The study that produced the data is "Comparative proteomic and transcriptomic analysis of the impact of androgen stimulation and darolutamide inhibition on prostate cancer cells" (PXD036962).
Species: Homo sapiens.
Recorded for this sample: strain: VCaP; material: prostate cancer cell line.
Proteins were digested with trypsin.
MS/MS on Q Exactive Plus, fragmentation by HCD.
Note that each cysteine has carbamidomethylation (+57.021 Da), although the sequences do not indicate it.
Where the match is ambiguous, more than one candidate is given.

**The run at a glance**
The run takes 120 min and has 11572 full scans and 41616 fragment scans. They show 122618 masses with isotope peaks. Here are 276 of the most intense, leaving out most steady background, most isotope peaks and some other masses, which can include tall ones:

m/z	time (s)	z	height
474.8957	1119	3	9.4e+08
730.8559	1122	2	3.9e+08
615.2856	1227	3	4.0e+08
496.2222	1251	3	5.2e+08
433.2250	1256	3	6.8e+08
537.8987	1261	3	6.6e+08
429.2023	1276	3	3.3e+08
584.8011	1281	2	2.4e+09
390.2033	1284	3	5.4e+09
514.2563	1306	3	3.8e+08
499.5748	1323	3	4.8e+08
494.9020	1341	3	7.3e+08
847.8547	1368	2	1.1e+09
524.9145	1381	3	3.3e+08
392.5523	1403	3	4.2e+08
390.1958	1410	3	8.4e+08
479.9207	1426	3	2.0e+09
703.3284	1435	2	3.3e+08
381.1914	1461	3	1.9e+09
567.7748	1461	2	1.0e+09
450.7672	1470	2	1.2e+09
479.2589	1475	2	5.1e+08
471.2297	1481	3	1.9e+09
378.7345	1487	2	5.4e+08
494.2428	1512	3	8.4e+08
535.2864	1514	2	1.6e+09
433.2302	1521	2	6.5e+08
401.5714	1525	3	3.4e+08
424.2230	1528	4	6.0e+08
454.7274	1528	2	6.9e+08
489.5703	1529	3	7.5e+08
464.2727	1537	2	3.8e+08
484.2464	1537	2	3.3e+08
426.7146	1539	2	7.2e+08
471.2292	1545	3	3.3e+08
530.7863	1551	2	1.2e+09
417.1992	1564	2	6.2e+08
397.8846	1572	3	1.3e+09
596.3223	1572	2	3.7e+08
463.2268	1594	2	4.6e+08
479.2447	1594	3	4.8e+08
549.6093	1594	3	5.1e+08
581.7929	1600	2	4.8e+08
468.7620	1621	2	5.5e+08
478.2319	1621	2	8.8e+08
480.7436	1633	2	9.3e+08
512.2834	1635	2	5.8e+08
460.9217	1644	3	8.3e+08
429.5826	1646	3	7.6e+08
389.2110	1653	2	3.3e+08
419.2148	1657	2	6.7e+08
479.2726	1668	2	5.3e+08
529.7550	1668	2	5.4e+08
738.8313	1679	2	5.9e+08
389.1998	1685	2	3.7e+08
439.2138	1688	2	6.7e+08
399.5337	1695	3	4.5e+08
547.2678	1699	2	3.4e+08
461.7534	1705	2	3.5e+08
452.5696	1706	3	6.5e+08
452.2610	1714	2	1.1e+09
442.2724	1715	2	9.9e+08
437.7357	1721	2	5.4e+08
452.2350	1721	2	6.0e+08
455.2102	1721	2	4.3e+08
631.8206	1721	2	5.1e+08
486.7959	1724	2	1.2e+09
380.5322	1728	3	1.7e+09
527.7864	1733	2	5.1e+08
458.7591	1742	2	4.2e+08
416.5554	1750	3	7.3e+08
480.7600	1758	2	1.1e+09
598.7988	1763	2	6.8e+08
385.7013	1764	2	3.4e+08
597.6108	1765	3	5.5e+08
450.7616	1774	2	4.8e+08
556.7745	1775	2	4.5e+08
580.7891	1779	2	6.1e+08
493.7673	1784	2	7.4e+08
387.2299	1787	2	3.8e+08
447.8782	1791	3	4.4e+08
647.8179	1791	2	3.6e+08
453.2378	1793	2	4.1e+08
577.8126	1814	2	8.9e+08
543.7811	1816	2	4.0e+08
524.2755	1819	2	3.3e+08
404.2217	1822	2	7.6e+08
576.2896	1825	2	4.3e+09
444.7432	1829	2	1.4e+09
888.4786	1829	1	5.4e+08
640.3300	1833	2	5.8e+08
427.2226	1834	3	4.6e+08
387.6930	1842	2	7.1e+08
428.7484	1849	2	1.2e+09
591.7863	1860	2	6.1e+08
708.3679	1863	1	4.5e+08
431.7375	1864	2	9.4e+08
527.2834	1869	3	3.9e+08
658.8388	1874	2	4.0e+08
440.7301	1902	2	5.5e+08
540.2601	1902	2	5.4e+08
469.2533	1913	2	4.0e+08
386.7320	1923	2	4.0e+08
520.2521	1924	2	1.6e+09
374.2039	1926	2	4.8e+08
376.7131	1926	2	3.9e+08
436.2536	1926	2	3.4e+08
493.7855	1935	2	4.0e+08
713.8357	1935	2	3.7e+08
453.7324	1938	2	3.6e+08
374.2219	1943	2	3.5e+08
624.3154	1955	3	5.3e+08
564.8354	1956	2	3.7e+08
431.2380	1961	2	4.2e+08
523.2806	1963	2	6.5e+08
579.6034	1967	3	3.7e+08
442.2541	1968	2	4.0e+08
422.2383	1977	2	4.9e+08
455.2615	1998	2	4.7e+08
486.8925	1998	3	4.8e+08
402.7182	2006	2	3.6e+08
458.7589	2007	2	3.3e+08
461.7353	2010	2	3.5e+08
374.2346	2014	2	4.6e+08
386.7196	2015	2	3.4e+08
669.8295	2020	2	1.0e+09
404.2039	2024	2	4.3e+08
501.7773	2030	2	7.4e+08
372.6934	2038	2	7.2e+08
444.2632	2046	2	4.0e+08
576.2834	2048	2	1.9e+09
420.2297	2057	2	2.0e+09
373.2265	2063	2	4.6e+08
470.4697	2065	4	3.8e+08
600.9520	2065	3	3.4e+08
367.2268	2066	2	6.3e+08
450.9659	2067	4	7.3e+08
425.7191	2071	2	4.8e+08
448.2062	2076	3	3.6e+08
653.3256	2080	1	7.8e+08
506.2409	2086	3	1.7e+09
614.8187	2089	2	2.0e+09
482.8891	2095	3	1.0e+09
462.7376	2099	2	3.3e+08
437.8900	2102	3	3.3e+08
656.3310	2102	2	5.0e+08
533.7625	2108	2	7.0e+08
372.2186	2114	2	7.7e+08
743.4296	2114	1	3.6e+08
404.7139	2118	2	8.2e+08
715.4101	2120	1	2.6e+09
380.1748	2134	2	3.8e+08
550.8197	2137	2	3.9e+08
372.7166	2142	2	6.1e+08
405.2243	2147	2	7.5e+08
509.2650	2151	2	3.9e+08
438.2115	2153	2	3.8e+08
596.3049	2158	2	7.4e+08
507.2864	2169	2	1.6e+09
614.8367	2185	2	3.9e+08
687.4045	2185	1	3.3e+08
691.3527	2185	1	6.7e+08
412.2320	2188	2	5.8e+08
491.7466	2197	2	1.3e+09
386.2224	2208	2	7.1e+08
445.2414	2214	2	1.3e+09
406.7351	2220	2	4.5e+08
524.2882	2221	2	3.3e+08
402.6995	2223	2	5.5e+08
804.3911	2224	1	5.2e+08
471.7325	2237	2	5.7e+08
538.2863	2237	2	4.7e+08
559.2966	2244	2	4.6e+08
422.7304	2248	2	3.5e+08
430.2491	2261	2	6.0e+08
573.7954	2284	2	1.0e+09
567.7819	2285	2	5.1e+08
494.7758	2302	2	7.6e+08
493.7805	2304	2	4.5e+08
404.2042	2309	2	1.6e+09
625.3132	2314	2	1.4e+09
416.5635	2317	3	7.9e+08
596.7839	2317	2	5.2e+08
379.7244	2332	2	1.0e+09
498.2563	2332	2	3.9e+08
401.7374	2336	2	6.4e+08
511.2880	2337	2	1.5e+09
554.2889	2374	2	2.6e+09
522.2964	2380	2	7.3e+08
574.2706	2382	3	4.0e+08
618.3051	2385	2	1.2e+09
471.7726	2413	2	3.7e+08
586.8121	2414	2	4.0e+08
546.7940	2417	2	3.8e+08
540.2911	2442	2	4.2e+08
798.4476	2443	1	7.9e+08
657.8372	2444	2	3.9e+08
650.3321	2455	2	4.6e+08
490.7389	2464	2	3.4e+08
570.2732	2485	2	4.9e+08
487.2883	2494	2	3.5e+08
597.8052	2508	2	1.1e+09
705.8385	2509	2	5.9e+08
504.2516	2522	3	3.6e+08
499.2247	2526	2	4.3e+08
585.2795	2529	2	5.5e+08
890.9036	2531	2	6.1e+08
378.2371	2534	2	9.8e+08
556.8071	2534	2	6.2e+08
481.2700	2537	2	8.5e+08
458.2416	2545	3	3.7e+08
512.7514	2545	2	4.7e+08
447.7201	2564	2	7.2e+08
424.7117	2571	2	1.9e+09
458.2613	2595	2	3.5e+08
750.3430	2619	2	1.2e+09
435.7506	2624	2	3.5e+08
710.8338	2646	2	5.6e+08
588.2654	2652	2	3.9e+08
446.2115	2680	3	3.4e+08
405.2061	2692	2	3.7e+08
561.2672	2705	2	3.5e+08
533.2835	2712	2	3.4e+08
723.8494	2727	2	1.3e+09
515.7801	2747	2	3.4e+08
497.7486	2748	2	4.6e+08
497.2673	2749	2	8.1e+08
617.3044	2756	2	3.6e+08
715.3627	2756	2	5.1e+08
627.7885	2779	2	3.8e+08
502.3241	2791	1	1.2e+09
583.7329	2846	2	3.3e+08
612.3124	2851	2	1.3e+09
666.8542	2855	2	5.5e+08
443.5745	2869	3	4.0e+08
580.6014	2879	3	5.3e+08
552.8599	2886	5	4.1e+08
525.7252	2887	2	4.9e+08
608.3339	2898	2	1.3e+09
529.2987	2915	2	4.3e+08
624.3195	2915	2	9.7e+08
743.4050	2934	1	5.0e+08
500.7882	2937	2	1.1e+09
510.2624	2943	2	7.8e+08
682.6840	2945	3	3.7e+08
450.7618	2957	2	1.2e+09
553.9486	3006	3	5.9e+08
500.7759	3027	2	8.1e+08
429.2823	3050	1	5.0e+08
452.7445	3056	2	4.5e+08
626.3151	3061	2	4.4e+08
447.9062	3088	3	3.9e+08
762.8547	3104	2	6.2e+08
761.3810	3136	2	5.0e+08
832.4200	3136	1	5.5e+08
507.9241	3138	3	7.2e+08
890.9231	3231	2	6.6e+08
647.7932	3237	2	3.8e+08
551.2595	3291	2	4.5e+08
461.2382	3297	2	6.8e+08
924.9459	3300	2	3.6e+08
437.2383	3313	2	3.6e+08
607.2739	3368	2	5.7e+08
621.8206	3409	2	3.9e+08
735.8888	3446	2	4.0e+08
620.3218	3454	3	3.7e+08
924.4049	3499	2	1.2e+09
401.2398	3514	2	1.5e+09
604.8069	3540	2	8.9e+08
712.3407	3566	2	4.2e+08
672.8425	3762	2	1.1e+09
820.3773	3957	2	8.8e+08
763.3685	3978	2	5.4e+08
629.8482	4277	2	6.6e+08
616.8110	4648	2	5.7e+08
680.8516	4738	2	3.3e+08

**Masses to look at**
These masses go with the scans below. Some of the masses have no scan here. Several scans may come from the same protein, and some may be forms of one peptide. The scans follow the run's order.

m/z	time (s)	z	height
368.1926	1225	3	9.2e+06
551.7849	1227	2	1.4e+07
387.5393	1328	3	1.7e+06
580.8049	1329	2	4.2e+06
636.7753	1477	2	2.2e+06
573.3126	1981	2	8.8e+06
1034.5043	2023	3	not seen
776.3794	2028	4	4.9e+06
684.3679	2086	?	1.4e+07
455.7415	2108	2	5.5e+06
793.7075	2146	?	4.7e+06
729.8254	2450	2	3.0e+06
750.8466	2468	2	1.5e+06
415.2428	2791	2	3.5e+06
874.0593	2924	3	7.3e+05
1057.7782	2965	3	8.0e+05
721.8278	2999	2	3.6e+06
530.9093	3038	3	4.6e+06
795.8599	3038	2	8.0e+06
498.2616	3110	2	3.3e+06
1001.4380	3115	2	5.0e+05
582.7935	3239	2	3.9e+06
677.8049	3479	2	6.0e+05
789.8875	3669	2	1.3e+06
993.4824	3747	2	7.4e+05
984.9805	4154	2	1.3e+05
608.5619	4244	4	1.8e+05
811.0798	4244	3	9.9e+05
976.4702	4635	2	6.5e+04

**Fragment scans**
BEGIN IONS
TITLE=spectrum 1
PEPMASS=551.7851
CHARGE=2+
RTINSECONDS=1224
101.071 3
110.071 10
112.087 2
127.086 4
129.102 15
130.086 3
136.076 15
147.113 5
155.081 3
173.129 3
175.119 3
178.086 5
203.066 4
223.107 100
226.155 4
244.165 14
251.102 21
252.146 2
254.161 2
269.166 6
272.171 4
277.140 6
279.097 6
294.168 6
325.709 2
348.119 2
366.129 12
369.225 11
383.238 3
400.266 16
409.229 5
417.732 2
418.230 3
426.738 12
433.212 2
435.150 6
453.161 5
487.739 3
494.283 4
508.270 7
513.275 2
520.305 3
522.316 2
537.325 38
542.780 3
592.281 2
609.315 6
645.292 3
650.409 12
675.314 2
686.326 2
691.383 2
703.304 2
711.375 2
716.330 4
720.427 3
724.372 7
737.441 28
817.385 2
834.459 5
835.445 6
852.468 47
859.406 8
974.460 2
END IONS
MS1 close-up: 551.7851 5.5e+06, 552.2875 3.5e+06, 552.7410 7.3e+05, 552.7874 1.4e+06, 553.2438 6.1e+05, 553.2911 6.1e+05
Marked peaks: 147.113: y1, 244.165: y2, 400.266: y3, 537.325: y4, 269.166: y4(2+), 650.409: y5, 325.709: y5(2+), 737.441: y6, 369.225: y6(2+), 852.468: y7, 426.738: y7(2+), 508.270: y8(2+), 251.102: b2, 366.129: b3, 453.161: b4, 703.304: b6, 859.406: b7, 129.102: y1-H2O, 130.086: y1-NH3, 226.155: y2-H2O, 383.238: y3-NH3, 834.459: y7-H2O, 835.445: y7-NH3, 417.732: y7-H2O(2+), 348.119: b3-H2O, 435.150: b4-H2O, 223.107: a2, 675.314: a6, 542.780: precursor-H2O(2+), 203.066: internal DS, 254.161: internal RP, 279.097: internal YD, 294.168: internal HR, 494.283: internal SLHR, 110.071: Imm-H, 112.087: Imm-R-NH3, 136.076: Imm-Y
Interpretation: SYDSLHRPK (0.99)
Protein: Protein enabled homolog (ENAH, Q8N8S7)

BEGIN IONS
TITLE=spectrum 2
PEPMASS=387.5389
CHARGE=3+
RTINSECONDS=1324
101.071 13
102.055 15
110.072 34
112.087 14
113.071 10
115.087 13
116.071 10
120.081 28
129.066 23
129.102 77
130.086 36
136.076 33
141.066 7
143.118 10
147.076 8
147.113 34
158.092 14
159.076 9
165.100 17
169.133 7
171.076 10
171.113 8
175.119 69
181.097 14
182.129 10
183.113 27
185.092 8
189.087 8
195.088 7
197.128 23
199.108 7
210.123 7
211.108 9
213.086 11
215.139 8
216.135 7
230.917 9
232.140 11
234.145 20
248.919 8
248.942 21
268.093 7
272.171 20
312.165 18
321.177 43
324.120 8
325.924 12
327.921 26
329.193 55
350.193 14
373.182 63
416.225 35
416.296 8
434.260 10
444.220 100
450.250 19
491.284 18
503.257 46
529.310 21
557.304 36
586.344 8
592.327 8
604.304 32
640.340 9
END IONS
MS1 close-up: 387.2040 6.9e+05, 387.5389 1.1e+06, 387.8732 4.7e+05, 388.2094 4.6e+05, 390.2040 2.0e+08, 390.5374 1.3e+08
Marked peaks: 175.119: y1, 232.140: y2, 329.193: y3, 165.100: y3(2+), 416.225: y4, 503.257: y5, 604.304: y6, 373.182: b3, 444.220: b4, 557.304: b5, 158.092: y1-NH3, 312.165: y3-NH3, 350.193: y7-H2O(2+), 640.340: b6-H2O, 529.310: a5, 112.087: Imm-R-NH3
Interpretation: RTDALTSSPGR (0.99)
Protein: DNA replication licensing factor MCM2 (MCM2, P49736)

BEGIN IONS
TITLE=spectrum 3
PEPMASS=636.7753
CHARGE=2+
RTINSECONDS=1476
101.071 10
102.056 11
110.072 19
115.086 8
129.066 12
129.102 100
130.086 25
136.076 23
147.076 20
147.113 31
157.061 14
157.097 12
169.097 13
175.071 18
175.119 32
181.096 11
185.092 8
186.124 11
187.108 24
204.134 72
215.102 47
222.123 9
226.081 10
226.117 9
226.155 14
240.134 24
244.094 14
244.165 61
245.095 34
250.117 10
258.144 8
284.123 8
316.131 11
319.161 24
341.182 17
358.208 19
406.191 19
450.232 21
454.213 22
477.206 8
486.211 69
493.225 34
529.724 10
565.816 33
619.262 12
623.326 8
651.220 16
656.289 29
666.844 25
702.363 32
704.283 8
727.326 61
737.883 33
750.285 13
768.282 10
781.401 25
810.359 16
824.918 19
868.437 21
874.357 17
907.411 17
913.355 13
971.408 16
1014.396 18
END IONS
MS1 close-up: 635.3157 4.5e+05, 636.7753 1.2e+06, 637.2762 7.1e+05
Marked peaks: 147.113: y1, 204.134: y2, 319.161: y3, 406.191: y4, 493.225: y5, 656.289: y6, 727.326: y7, 874.357: y8, 971.408: y9, 486.211: y9(2+), 529.724: y10(2+), 215.102: b2, 129.102: y1-H2O, 130.086: y1-NH3, 186.124: y2-H2O, 810.359: y8-CH4SO, 907.411: y9-CH4SO, 454.213: y9-CH4SO(2+), 477.206: y9-H2O(2+), 284.123: b3-H2O, 187.108: a2, 316.131: internal PM(+15.99)A, 136.076: Imm-Y
Interpretation: VDSPM(+15.99)AYSSN(+0.98)GK (0.99)
Protein: Occludin (OCLN, Q16625)

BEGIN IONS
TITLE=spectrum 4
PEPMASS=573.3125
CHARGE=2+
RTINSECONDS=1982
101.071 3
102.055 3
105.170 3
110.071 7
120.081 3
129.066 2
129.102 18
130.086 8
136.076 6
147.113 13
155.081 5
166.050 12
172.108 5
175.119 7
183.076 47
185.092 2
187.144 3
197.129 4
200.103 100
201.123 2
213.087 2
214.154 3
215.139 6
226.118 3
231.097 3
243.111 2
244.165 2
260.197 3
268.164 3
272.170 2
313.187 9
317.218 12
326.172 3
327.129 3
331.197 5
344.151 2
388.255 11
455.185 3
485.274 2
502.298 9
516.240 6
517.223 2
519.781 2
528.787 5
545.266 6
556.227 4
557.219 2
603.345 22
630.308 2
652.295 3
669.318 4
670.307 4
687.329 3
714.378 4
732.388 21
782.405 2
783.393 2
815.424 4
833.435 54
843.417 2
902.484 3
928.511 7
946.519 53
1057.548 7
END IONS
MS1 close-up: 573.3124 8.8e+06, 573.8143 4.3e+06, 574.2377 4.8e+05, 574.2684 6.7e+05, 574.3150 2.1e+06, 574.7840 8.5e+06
Marked peaks: 147.113: y1, 260.197: y2, 317.218: y3, 388.255: y4, 502.298: y5, 603.345: y6, 732.388: y7, 833.435: y8, 946.519: y9, 200.103: b2, 313.187: b3, 129.102: y1-H2O, 130.086: y1-NH3, 485.274: y5-NH3, 714.378: y7-H2O, 815.424: y8-H2O, 928.511: y9-H2O, 1057.548: y10-NH3, 528.787: y10-H2O(2+), 183.076: b2-NH3, 172.108: a2, 129.066: internal AG, 187.144: internal LT-CO, 197.129: internal LT-H2O, 213.087: internal TE-H2O, 215.139: internal LT, 231.097: internal TE, 243.111: internal NAG, 101.071: Imm-Q, 102.055: Imm-E
Interpretation: AQLTETNAGIK (0.99)
Protein: Phospholipid-transporting ATPase IF (ATP11B, Q9Y2G3)

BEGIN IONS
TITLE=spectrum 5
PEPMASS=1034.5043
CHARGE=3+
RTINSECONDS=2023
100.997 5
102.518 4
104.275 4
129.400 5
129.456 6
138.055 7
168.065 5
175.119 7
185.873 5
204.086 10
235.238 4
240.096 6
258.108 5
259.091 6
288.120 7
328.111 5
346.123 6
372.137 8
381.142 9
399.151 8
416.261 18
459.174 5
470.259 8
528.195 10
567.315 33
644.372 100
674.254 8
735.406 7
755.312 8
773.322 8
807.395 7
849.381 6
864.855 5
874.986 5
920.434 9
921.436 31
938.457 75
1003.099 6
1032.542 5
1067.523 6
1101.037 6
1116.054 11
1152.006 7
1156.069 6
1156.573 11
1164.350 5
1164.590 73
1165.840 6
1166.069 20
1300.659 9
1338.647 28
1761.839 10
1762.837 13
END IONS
Marked peaks: 470.259: y4, 567.315: y5, 735.406: y7, 1067.523: y21(2+), 1116.054: y22(2+), 1164.590: y23(2+), 259.091: b2, 346.123: b3, 674.254: b6, 773.322: b7, 1156.069: y23-NH3(2+), 328.111: b3-H2O, 399.151: b4-H2O, 528.195: b5-H2O, 755.312: b7-H2O, 240.096: internal EAG-H2O, 258.108: internal EAG, 288.120: internal ESA, 1156.573: y23-NH3(2+) M+1
Interpretation: EESAEQVPPPAEAGQAPTGRPEHPAPPPEK picked at isotope +1 (0.90)
Protein: Zinc finger and BTB domain-containing protein 16 (ZBTB16, Q05516)

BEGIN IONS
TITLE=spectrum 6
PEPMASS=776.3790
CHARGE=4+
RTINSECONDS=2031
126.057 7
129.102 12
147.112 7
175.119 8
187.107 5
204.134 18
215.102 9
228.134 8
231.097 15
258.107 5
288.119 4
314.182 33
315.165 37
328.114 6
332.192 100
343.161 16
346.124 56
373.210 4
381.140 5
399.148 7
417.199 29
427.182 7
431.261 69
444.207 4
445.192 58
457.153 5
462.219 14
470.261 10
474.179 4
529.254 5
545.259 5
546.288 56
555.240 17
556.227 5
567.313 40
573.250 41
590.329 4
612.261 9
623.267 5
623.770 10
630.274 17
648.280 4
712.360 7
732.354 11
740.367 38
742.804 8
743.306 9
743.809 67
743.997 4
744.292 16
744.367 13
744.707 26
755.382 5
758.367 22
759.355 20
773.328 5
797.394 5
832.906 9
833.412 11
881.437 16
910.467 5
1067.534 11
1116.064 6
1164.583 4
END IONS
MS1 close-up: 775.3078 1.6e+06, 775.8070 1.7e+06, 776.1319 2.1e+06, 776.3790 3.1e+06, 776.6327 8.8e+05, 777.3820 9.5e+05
Marked peaks: 147.112: y1, 373.210: y3, 187.107: y3(2+), 470.261: y4, 567.313: y5, 755.382: y14(2+), 1067.534: y21(2+), 1116.064: y22(2+), 744.367: y22(3+), 1164.583: y23(2+), 346.124: b3, 773.328: b7, 129.102: y1-H2O, 910.467: y18-NH3(2+), 328.114: b3-H2O, 399.148: b4-H2O, 231.097: a2, 744.707: y22(3+) M+1
Interpretation: EESAEQVPPPAEAGQAPTGRPEHPAPPPEK picked at isotope +2 (0.85)
Protein: Zinc finger and BTB domain-containing protein 16 (ZBTB16, Q05516)

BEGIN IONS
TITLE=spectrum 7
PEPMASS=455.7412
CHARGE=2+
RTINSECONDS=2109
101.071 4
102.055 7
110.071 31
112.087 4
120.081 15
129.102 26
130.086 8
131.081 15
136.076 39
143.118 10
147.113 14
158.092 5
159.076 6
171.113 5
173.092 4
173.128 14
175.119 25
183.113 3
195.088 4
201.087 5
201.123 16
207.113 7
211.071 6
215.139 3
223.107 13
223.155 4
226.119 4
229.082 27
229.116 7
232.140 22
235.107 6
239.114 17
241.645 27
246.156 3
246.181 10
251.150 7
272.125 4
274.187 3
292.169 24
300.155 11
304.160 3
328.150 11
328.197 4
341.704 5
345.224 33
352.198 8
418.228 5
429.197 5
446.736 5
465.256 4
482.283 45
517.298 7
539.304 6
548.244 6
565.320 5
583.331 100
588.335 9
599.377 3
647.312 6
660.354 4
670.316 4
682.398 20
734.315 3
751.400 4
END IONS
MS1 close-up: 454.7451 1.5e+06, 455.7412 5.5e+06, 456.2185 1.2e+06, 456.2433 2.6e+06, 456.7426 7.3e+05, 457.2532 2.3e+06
Marked peaks: 175.119: y1, 232.140: y2, 345.224: y3, 482.283: y4, 241.645: y4(2+), 583.331: y5, 292.169: y5(2+), 682.398: y6, 341.704: y6(2+), 229.082: b2, 328.150: b3, 429.197: b4, 158.092: y1-NH3, 328.197: y3-NH3, 465.256: y4-NH3, 565.320: y5-H2O, 211.071: b2-H2O, 548.244: b5-H2O, 201.087: a2, 300.155: a3, 446.736: precursor-H2O(2+), 143.118: internal AV-CO, 171.113: internal AV, 173.128: internal VT-CO, 183.113: internal VT-H2O, 201.123: internal VT, 223.155: internal HI-CO, 239.114: internal TH, 251.150: internal HI, 352.198: internal THI, 102.055: Imm-E, 110.071: Imm-H, 112.087: Imm-R-NH3
Interpretation: (+27.99)-EAVTHIGR (0.85)
Protein: Eukaryotic translation initiation factor 4E (EIF4E, P06730)

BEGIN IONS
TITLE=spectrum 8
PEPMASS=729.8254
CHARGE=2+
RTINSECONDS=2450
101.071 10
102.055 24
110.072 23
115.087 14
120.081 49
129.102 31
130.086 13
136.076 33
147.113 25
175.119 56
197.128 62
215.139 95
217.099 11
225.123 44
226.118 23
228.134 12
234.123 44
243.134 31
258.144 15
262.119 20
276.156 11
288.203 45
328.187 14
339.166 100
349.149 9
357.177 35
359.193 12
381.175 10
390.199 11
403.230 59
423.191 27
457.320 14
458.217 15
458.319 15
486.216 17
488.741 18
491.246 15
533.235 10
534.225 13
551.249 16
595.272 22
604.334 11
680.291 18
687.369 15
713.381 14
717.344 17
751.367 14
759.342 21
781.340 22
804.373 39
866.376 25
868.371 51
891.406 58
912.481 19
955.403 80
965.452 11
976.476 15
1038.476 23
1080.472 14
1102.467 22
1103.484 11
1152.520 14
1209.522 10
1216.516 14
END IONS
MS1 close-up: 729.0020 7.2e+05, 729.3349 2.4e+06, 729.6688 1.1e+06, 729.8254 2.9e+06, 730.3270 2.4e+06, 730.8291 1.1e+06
Marked peaks: 147.113: y1, 276.156: y2, 423.191: y3, 551.249: y4, 680.291: y5, 781.340: y6, 868.371: y7, 955.403: y8, 1102.467: y9, 1216.516: y10, 243.134: b2, 357.177: b3, 129.102: y1-H2O, 130.086: y1-NH3, 258.144: y2-H2O, 359.193: y3-CH4SO, 533.235: y4-H2O, 534.225: y4-NH3, 717.344: y6-CH4SO, 804.373: y7-CH4SO, 891.406: y8-CH4SO, 1038.476: y9-CH4SO, 1152.520: y10-CH4SO, 225.123: b2-H2O, 339.166: b3-H2O, 102.055: a1, 215.139: a2, 228.134: internal LN, 234.123: internal NF-CO, 262.119: internal NF, 349.149: internal NFS, 101.071: Imm-Q, 120.081: Imm-F
Interpretation: ELNFSSTEQM(+15.99)EK (0.99)
Protein: Retinal rod rhodopsin-sensitive cGMP 3',5'-cyclic phosphodiesterase subunit delta (PDE6D, O43924)

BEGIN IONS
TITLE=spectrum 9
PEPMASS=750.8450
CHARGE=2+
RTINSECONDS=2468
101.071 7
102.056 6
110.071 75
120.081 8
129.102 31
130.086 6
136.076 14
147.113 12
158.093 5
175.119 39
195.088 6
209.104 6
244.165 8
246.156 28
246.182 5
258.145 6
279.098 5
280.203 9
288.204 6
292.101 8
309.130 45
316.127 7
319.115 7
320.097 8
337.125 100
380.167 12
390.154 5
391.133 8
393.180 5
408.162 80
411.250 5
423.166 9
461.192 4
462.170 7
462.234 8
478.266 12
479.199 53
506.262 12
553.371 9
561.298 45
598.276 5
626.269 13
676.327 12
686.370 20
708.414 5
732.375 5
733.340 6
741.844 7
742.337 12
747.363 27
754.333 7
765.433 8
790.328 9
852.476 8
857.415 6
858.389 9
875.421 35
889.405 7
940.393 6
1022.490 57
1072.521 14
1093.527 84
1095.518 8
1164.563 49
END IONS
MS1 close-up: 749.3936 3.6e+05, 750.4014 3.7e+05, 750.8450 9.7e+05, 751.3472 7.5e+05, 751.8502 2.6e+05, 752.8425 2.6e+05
Marked peaks: 175.119: y1, 246.156: y2, 462.234: y4, 561.298: y5, 676.327: y6, 747.363: y7, 875.421: y8, 1022.490: y9, 1093.527: y10, 1164.563: y11, 337.125: b3, 408.162: b4, 479.199: b5, 626.269: b6, 754.333: b7, 940.393: b9, 158.093: y1-NH3, 857.415: y8-H2O, 858.389: y8-NH3, 319.115: b3-H2O, 320.097: b3-NH3, 390.154: b4-H2O, 391.133: b4-NH3, 461.192: b5-H2O, 462.170: b5-NH3, 309.130: a3, 380.167: a4, 598.276: a6, 741.844: precursor-H2O(2+), 742.337: precursor-NH3(2+), 209.104: internal HA, 101.071: Imm-Q, 102.056: Imm-E, 110.071: Imm-H, 120.081: Imm-F
Interpretation: (+27.99)-GNHAAFQADVSEAR (0.90)
Protein: (3R)-3-hydroxyacyl-CoA dehydrogenase (HSD17B8, Q92506)

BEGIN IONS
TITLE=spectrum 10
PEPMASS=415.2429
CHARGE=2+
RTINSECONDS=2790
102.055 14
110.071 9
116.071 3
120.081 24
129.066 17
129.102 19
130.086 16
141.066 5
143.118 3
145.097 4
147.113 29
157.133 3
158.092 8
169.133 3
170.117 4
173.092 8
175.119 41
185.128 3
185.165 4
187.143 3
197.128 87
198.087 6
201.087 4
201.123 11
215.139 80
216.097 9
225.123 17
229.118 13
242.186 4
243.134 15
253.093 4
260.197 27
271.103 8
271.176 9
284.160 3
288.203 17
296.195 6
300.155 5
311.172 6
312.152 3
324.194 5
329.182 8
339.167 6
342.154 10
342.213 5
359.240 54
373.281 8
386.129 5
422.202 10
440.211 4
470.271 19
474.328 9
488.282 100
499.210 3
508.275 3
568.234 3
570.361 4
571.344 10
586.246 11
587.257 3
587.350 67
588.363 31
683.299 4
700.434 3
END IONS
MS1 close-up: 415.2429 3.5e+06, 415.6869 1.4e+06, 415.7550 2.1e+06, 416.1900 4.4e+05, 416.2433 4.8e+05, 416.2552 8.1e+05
Marked peaks: 175.119: y1, 288.203: y2, 359.240: y3, 488.282: y4, 587.350: y5, 700.434: y6, 243.134: b2, 158.092: y1-NH3, 271.176: y2-NH3, 342.213: y3-NH3, 470.271: y4-H2O, 225.123: b2-H2O, 324.194: b3-H2O, 102.055: a1, 215.139: a2, 157.133: internal AL-CO, 173.092: internal EA-CO, 185.128: internal AL, 201.087: internal EA, 201.123: internal VE-CO, 229.118: internal VE, 300.155: internal VEA
Interpretation: ELVEALR (0.99)
Protein: Nuclear factor NF-kappa-B p105 subunit (NFKB1, P19838) (or a close relative)

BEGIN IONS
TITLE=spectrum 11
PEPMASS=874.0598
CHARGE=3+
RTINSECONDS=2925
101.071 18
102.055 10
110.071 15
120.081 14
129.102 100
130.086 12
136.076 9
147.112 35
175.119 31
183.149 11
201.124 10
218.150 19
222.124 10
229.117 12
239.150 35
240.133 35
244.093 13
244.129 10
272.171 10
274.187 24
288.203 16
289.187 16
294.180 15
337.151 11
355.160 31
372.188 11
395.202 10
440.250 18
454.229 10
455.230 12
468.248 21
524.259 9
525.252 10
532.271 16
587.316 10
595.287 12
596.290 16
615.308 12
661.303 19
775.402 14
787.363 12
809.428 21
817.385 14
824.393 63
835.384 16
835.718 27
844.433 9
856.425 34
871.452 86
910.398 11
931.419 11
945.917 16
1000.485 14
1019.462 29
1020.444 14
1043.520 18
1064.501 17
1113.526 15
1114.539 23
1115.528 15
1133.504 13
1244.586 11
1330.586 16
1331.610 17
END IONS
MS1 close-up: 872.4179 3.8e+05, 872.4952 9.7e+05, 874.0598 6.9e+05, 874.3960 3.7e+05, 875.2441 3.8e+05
Marked peaks: -
Interpretation: no reliable match

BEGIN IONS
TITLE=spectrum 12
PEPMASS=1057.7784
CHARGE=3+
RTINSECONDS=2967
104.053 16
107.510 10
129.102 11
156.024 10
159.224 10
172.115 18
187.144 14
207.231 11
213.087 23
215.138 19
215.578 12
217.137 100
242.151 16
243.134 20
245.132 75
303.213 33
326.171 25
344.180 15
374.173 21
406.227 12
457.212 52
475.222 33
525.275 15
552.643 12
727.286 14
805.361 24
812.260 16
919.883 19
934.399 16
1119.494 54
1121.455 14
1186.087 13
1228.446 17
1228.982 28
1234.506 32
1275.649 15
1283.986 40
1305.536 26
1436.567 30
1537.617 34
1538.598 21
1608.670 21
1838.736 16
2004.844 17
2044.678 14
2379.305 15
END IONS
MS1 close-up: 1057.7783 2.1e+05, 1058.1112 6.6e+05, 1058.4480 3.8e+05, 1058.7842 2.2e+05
Marked peaks: 303.213: y2, 805.361: y6, 934.399: y7, 1119.494: y10, 1234.506: y11, 1305.536: y12, 1436.567: y13, 1537.617: y14, 1608.670: y15, 1838.736: y17, 919.883: y17(2+), 245.132: b2, 374.173: b3, 475.222: b4, 129.102: y1-H2O, 1283.986: y24-NH3(2+), 457.212: b4-H2O, 217.137: a2, 187.144: internal TI-CO, 215.138: internal TI, 243.134: internal LE, 326.171: internal LET-H2O, 344.180: internal LET, 104.053: Imm-M
Interpretation: MLETIQASDDNDTEATMADGGAEEEEDRK (0.90)
Protein: Zinc finger and BTB domain-containing protein 16 (ZBTB16, Q05516)

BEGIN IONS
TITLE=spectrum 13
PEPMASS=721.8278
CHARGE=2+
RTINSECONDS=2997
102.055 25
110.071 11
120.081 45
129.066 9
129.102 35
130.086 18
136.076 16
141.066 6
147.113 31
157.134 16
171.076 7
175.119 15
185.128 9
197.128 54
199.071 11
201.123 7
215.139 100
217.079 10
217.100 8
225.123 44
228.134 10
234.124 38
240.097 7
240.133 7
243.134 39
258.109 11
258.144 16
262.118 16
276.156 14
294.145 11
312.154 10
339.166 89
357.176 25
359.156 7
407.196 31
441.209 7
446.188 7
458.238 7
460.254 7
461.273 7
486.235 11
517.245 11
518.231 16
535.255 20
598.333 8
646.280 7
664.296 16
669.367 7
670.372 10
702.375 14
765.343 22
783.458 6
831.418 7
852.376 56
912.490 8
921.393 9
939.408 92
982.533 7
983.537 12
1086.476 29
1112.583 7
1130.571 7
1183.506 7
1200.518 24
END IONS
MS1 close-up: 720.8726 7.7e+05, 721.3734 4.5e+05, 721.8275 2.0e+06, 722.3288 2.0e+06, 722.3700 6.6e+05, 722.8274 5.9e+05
Compared with scan 8, the neutral mass is about 16.00 Da lighter. Shared peaks include scan 8's b2, b3, y1 and y2. Shifted by that mass: that scan's y3 to 407.196, y4 to 535.255, y5 to 664.296, y6 to 765.343, y7 to 852.376.
Marked peaks: 147.113: y1, 276.156: y2, 407.196: y3, 535.255: y4, 664.296: y5, 765.343: y6, 852.376: y7, 939.408: y8, 1086.476: y9, 1200.518: y10, 243.134: b2, 357.176: b3, 129.102: y1-H2O, 130.086: y1-NH3, 258.144: y2-H2O, 517.245: y4-H2O, 518.231: y4-NH3, 646.280: y5-H2O, 921.393: y8-H2O, 225.123: b2-H2O, 339.166: b3-H2O, 486.235: b4-H2O, 102.055: a1, 215.139: a2, 228.134: internal LN, 234.124: internal NF-CO, 240.097: internal EQ-H2O, 258.109: internal EQ, 262.118: internal NF, 359.156: internal TEQ, 446.188: internal STEQ, 120.081: Imm-F
Interpretation: ELNFSSTEQMEK (0.99)
Protein: Retinal rod rhodopsin-sensitive cGMP 3',5'-cyclic phosphodiesterase subunit delta (PDE6D, O43924)
Looks chimeric with: ESLEAEIAHSQVK, charge 2, m/z 720.87; its peaks: 217.079: b2, 461.273: y4, 598.333: y5, 669.367: y6, 982.533: y9

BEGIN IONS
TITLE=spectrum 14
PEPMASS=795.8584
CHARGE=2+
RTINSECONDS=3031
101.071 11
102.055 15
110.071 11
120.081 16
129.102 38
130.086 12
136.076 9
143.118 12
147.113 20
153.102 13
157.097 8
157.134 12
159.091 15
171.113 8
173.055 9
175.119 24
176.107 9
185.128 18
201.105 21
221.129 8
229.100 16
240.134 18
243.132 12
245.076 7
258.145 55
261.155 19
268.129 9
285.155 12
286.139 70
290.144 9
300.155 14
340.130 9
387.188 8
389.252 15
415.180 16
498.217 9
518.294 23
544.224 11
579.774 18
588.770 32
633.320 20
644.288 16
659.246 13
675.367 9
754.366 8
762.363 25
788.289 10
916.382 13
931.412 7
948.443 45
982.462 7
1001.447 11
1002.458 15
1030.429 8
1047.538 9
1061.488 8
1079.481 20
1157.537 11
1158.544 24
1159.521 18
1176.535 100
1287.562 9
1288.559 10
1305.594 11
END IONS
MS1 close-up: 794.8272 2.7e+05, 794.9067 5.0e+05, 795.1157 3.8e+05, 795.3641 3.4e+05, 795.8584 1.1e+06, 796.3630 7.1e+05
Marked peaks: 147.113: y1, 261.155: y2, 389.252: y3, 518.294: y4, 633.320: y5, 762.363: y6, 948.443: y7, 1079.481: y8, 1176.535: y9, 588.770: y9(2+), 173.055: b2, 286.139: b3, 415.180: b4, 129.102: y1-H2O, 130.086: y1-NH3, 931.412: y7-NH3, 1287.562: y10-H2O, 1288.559: y10-NH3, 644.288: y10-H2O(2+), 268.129: b3-H2O, 258.145: a3, 387.188: a4, 143.118: internal GI-CO, 171.113: internal GI, 201.105: internal PM-CO, 229.100: internal PM, 243.132: internal IE, 245.076: internal ED, 300.155: internal GIE, 544.224: internal EPMW, 659.246: internal PMWED, 788.289: internal PMWEDE, 102.055: Imm-E, 159.091: Imm-W
Interpretation: DGIEPMWEDEKNK (0.99)
Protein: Eukaryotic translation initiation factor 4E (EIF4E, P06730)

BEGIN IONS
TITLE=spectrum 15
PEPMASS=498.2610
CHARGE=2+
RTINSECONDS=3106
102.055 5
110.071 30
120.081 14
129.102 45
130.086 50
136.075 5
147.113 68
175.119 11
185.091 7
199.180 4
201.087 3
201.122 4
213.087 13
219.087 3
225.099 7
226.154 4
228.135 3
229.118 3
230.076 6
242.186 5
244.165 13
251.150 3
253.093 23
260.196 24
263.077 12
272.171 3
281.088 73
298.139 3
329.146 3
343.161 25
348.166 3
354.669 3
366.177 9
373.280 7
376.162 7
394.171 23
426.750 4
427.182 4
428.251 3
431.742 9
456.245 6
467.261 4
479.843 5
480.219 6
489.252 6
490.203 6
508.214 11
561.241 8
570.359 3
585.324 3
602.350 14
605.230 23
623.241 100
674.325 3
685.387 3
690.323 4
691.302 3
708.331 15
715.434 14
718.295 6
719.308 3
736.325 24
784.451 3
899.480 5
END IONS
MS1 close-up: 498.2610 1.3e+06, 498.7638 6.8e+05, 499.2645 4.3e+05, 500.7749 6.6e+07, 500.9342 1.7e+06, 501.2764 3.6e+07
Marked peaks: 147.113: y1, 260.196: y2, 373.280: y3, 602.350: y5, 715.434: y6, 426.750: y7(2+), 281.088: b2, 394.171: b3, 508.214: b4, 623.241: b5, 736.325: b6, 129.102: y1-H2O, 130.086: y1-NH3, 242.186: y2-H2O, 585.324: y5-NH3, 263.077: b2-H2O, 376.162: b3-H2O, 490.203: b4-H2O, 605.230: b5-H2O, 253.093: a2, 366.177: a3, 480.219: a4, 708.331: a6, 489.252: precursor-H2O(2+), 201.122: internal DI-CO, 228.135: internal IN, 229.118: internal DI, 230.076: internal ND, 251.150: internal HI, 343.161: internal IND, 456.245: internal INDI, 110.071: Imm-H
Interpretation: (+27.99)-DHINDIIK (0.90)
Protein: Ras GTPase-activating-like protein IQGAP1 (IQGAP1, P46940)

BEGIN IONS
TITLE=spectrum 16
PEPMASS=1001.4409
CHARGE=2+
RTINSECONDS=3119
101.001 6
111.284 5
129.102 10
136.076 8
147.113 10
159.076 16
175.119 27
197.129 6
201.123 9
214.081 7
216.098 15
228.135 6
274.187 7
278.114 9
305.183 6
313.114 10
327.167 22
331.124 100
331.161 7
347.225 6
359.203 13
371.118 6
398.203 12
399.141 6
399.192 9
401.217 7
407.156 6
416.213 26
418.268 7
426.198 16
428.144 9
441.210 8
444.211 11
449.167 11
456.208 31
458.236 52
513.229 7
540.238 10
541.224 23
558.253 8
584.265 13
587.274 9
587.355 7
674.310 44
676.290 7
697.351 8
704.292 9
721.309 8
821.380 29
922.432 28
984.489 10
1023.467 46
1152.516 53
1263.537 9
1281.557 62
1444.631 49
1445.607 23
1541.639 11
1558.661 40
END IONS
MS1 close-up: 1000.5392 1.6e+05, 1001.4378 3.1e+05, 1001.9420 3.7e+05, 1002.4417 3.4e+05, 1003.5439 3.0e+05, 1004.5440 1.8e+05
Marked peaks: 175.119: y1, 401.217: y3, 458.236: y4, 587.274: y5, 674.310: y6, 821.380: y7, 922.432: y8, 1023.467: y9, 1152.516: y10, 1281.557: y11, 1444.631: y12, 1558.661: y13, 159.076: b2, 216.098: b3, 331.124: b4, 444.211: b5, 558.253: b6, 721.309: b7, 441.210: y4-NH3, 1263.537: y11-H2O, 1541.639: y13-NH3, 313.114: b4-H2O, 426.198: b5-H2O, 540.238: b6-H2O, 541.224: b6-NH3, 704.292: b7-NH3, 416.213: a5, 228.135: internal IN, 278.114: internal NY, 407.156: internal NYE, 136.076: Imm-Y
Interpretation: TGGDINYEETTFSEGPER (0.99)
Protein: Probable G-protein coupled receptor 149 (GPR149, Q86SP6)

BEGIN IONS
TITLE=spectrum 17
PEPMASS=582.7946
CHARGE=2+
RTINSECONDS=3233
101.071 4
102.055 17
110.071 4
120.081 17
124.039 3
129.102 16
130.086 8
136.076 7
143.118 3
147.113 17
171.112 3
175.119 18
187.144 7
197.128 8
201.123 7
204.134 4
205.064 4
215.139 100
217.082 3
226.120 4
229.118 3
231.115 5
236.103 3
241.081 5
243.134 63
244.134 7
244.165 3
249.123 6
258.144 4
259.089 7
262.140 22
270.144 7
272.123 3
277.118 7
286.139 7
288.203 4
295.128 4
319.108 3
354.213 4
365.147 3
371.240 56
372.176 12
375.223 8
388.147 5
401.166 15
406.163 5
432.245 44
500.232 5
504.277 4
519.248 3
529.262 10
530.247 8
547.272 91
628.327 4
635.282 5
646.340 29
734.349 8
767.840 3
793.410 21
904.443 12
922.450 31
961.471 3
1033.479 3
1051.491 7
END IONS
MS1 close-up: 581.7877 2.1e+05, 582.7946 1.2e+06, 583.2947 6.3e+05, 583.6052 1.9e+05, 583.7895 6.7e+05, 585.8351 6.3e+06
Marked peaks: 147.113: y1, 262.140: y2, 375.223: y3, 432.245: y4, 547.272: y5, 646.340: y6, 793.410: y7, 922.450: y8, 1051.491: y9, 243.134: b2, 372.176: b3, 519.248: b4, 129.102: y1-H2O, 130.086: y1-NH3, 529.262: y5-H2O, 530.247: y5-NH3, 628.327: y6-H2O, 904.443: y8-H2O, 1033.479: y9-H2O, 215.139: a2, 143.118: internal GL-CO, 171.112: internal GL, 201.123: internal LD-CO, 229.118: internal LD, 249.123: internal EF-CO, 272.123: internal VN(+0.98)G, 277.118: internal EF, 286.139: internal N(+0.98)GL, 388.147: internal EEF-H2O, 401.166: internal N(+0.98)GLD, 406.163: internal EEF, 102.055: Imm-E, 120.081: Imm-F
Interpretation: LEEFVN(+0.98)GLDK (0.99)
Protein: Regulation of nuclear pre-mRNA domain-containing protein 2 (RPRD2, Q5VT52)

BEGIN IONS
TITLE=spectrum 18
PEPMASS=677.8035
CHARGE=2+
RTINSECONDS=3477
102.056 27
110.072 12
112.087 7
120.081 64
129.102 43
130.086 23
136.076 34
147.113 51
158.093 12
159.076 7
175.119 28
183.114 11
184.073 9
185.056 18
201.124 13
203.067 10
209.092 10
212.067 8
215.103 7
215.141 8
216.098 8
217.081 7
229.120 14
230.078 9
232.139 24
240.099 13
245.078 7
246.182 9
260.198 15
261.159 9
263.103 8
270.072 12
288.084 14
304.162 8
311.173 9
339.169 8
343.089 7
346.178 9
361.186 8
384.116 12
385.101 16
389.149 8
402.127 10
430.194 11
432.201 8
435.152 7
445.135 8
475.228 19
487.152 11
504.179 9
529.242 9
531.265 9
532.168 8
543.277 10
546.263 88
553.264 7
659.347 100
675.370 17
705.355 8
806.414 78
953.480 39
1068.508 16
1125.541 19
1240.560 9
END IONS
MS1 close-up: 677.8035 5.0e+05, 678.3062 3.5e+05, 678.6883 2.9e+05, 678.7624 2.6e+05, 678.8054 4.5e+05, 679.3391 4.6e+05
Marked peaks: 175.119: y1, 232.139: y2, 361.186: y3, 475.228: y4, 546.263: y5, 659.347: y6, 806.414: y7, 953.480: y8, 1068.508: y9, 1125.541: y10, 1240.560: y11, 230.078: b2, 402.127: b4, 158.093: y1-NH3, 529.242: y5-NH3, 212.067: b2-H2O, 270.072: b3-NH3, 384.116: b4-H2O, 385.101: b4-NH3, 532.168: b5-NH3, 261.159: internal FI, 263.103: internal DF, 288.084: internal N(+0.98)GD, 435.152: internal N(+0.98)GDF, 102.056: Imm-E, 112.087: Imm-R-NH3, 120.081: Imm-F
Interpretation: NN(+0.98)GDFFIANEGR (0.98)
Protein: Microspherule protein 1 (MCRS1, Q96EZ8)

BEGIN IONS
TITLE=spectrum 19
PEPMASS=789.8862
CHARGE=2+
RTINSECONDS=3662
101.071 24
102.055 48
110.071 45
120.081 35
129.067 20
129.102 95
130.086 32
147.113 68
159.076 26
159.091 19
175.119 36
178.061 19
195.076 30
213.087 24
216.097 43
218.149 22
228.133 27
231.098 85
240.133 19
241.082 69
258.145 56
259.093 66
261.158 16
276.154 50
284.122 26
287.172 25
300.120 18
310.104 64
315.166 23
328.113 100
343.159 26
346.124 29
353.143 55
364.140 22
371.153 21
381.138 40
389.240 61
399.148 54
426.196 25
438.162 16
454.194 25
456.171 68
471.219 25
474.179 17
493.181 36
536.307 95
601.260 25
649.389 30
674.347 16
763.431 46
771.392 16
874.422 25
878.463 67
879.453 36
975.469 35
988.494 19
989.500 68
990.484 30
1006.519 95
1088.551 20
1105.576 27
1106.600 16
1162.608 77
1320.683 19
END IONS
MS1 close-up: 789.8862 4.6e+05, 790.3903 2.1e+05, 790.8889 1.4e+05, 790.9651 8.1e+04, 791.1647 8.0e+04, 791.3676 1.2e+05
Marked peaks: 147.113: y1, 276.154: y2, 389.240: y3, 536.307: y4, 649.389: y5, 763.431: y6, 878.463: y7, 1006.519: y8, 1105.576: y9, 1162.608: y10, 1320.683: y12, 259.093: b2, 346.124: b3, 474.179: b5, 129.102: y1-H2O, 130.086: y1-NH3, 258.145: y2-H2O, 988.494: y8-H2O, 989.500: y8-NH3, 1088.551: y9-NH3, 241.082: b2-H2O, 328.113: b3-H2O, 399.148: b4-H2O, 456.171: b5-H2O, 102.055: a1, 231.098: a2, 129.067: internal AG, 159.076: internal SA, 216.097: internal SAG, 228.133: internal VQ, 261.158: internal LF, 315.166: internal SAGV, 343.159: internal VQD, 471.219: internal QDNL, 101.071: Imm-Q, 120.081: Imm-F
Interpretation: EESAGVQDNLFLEK (0.99)
Protein: Nuclear factor NF-kappa-B p105 subunit (NFKB1, P19838)

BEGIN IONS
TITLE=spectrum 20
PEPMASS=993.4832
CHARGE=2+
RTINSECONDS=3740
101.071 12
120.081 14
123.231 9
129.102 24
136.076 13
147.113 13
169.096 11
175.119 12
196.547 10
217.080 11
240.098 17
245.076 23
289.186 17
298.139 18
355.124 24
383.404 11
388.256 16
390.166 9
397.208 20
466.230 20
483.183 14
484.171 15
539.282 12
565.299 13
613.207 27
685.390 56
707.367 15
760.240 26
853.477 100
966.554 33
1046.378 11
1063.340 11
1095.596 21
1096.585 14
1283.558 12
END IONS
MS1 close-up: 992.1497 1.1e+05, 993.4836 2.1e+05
Marked peaks: 147.113: y1, 289.186: y3, 388.256: y4, 685.390: y7, 853.477: y9, 966.554: y10, 1095.596: y11, 129.102: y1-H2O, 240.098: b2-NH3, 355.124: b3-NH3, 483.183: b4-H2O, 484.171: b4-NH3, 613.207: b5-NH3, 760.240: b6-NH3, 1283.558: b11-NH3, 101.071: a1, 169.096: internal PA, 217.080: internal DE-CO, 245.076: internal DE, 298.139: internal PAE, 390.166: internal EM(+15.99)L, 397.208: internal PAEV, 466.230: internal PAPAE, 539.282: internal PAEVAA, 565.299: internal PAPAEV
Interpretation: QQDEEM(+15.99)LELPAPAEVAAK picked at isotope +1 (0.90)
Protein: DNA mismatch repair protein Mlh1 (MLH1, P40692)

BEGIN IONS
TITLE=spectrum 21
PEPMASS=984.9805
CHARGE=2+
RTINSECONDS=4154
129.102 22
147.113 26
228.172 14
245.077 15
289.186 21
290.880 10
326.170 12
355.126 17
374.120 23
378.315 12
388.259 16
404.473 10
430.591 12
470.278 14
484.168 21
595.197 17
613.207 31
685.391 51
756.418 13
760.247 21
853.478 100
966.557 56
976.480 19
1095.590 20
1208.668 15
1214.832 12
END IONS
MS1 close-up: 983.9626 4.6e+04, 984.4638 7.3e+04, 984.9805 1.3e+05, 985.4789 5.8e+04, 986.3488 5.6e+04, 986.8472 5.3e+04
Marked peaks: 147.113: y1, 289.186: y3, 388.259: y4, 685.391: y7, 756.418: y8, 853.478: y9, 966.557: y10, 1095.590: y11, 1208.668: y12, 129.102: y1-H2O, 355.126: b3-NH3, 484.168: b4-NH3, 613.207: b5-NH3, 976.480: precursor-NH3(2+), 245.077: internal DE, 374.120: internal DEE
Interpretation: QQDEEMLELPAPAEVAAK (0.99)
Protein: DNA mismatch repair protein Mlh1 (MLH1, P40692)

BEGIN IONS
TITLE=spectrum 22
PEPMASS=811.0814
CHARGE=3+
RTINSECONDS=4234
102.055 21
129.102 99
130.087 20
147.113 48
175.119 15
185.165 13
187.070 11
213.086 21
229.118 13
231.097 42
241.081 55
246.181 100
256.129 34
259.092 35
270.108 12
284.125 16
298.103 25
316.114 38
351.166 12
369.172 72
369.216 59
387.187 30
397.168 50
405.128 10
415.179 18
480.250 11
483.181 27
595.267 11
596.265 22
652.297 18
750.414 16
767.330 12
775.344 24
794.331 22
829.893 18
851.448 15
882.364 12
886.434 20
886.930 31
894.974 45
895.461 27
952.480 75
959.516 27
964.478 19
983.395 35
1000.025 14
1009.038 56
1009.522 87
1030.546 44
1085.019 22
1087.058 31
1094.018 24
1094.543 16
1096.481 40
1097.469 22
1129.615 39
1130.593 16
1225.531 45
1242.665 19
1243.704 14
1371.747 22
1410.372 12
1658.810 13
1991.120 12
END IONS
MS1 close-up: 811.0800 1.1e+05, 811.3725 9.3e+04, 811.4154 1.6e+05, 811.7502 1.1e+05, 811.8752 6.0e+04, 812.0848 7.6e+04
Marked peaks: 147.113: y1, 246.181: y2, 959.516: y8, 1030.546: y9, 1129.615: y10, 1371.747: y12, 750.414: y13(2+), 851.448: y15(2+), 894.974: y16(2+), 952.480: y17(2+), 1009.038: y18(2+), 1087.058: y20(2+), 259.092: b2, 316.114: b3, 415.179: b4, 595.267: b11(2+), 129.102: y1-H2O, 130.087: y1-NH3, 1000.025: y18-H2O(2+), 241.081: b2-H2O, 298.103: b3-H2O, 397.168: b4-H2O, 1085.019: b20-NH3(2+), 102.055: a1, 231.097: a2, 387.187: a4, 187.070: internal EG, 229.118: internal ID
Interpretation: EEGVIDSSDKEIVAEAERLDVK (0.99)
Protein: Eukaryotic translation initiation factor 5 (EIF5, P55010)

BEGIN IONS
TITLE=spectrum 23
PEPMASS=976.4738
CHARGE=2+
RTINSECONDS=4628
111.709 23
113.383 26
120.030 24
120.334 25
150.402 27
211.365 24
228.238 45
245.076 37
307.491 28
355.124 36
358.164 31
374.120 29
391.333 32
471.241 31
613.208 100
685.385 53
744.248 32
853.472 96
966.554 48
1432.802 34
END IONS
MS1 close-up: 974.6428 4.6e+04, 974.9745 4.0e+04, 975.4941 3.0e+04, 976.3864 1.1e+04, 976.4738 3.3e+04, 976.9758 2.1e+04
Against scan 21, the neutral mass is about 17.01 Da lighter. Shared peaks include that scan's y7, y9 and y10.
Marked peaks: 685.385: y7, 853.472: y9, 966.554: y10, 355.124: b3, 613.208: b5, 744.248: b6, 245.076: internal DE, 374.120: internal DEE
Interpretation: (-17.03)-QQDEEMLELPAPAEVAAK (0.90)
Protein: DNA mismatch repair protein Mlh1 (MLH1, P40692)

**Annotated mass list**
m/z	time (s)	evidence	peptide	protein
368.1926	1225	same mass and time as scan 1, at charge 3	SYDSLHRPK	ENAH
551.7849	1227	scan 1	SYDSLHRPK	ENAH
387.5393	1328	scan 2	RTDALTSSPGR	MCM2
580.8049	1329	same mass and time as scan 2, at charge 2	RTDALTSSPGR	MCM2
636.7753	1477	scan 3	VDSPM(+15.99)AYSSN(+0.98)GK	OCLN
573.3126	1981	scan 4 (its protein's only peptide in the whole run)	AQLTETNAGIK	ATP11B (rests on one peptide)
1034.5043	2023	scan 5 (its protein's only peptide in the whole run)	EESAEQVPPPAEAGQAPTGRPEHPAPPPEK picked at isotope +1	ZBTB16 (rests on one peptide)
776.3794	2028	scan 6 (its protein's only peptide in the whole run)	EESAEQVPPPAEAGQAPTGRPEHPAPPPEK picked at isotope +2	ZBTB16 (rests on one peptide)
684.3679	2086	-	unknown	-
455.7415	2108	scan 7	(+27.99)-EAVTHIGR	EIF4E
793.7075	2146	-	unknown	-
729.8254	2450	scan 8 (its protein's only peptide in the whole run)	ELNFSSTEQM(+15.99)EK	PDE6D (rests on one peptide)
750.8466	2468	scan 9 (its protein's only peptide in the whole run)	(+27.99)-GNHAAFQADVSEAR	HSD17B8 (rests on one peptide)
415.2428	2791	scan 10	ELVEALR	NFKB1 (or a close relative)
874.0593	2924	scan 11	unknown	-
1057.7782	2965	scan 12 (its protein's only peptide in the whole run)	MLETIQASDDNDTEATMADGGAEEEEDRK	ZBTB16 (rests on one peptide)
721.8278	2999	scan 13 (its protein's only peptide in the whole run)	ELNFSSTEQMEK	PDE6D (rests on one peptide)
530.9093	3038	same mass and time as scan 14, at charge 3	DGIEPMWEDEKNK	EIF4E
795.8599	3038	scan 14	DGIEPMWEDEKNK	EIF4E
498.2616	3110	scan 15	(+27.99)-DHINDIIK	IQGAP1
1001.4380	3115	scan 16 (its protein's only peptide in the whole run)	TGGDINYEETTFSEGPER	GPR149 (rests on one peptide)
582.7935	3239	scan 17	LEEFVN(+0.98)GLDK	RPRD2
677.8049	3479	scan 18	NN(+0.98)GDFFIANEGR	MCRS1
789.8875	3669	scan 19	EESAGVQDNLFLEK	NFKB1
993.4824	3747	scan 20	QQDEEM(+15.99)LELPAPAEVAAK picked at isotope +1	MLH1
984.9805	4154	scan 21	QQDEEMLELPAPAEVAAK	MLH1
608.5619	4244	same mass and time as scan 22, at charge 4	EEGVIDSSDKEIVAEAERLDVK	EIF5
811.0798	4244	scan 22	EEGVIDSSDKEIVAEAERLDVK	EIF5
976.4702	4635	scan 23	(-17.03)-QQDEEMLELPAPAEVAAK	MLH1

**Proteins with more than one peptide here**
- Scans 5, 6 and 12: 2 peptides of Zinc finger and BTB domain-containing protein 16 (ZBTB16, Q05516). These scans cover residues 121-149 and 300-329 of its 673 residues.
- Scans 7 and 14: 2 peptides of Eukaryotic translation initiation factor 4E (EIF4E, P06730). These scans cover residues 96-108 and 174-181 of its 217 residues.
- Scans 10 and 19: 2 peptides of Nuclear factor NF-kappa-B p105 subunit (NFKB1, P19838). These scans cover residues 491-504 and 871-877 of its 968 residues. 1 of the peptides could also come from a close relative.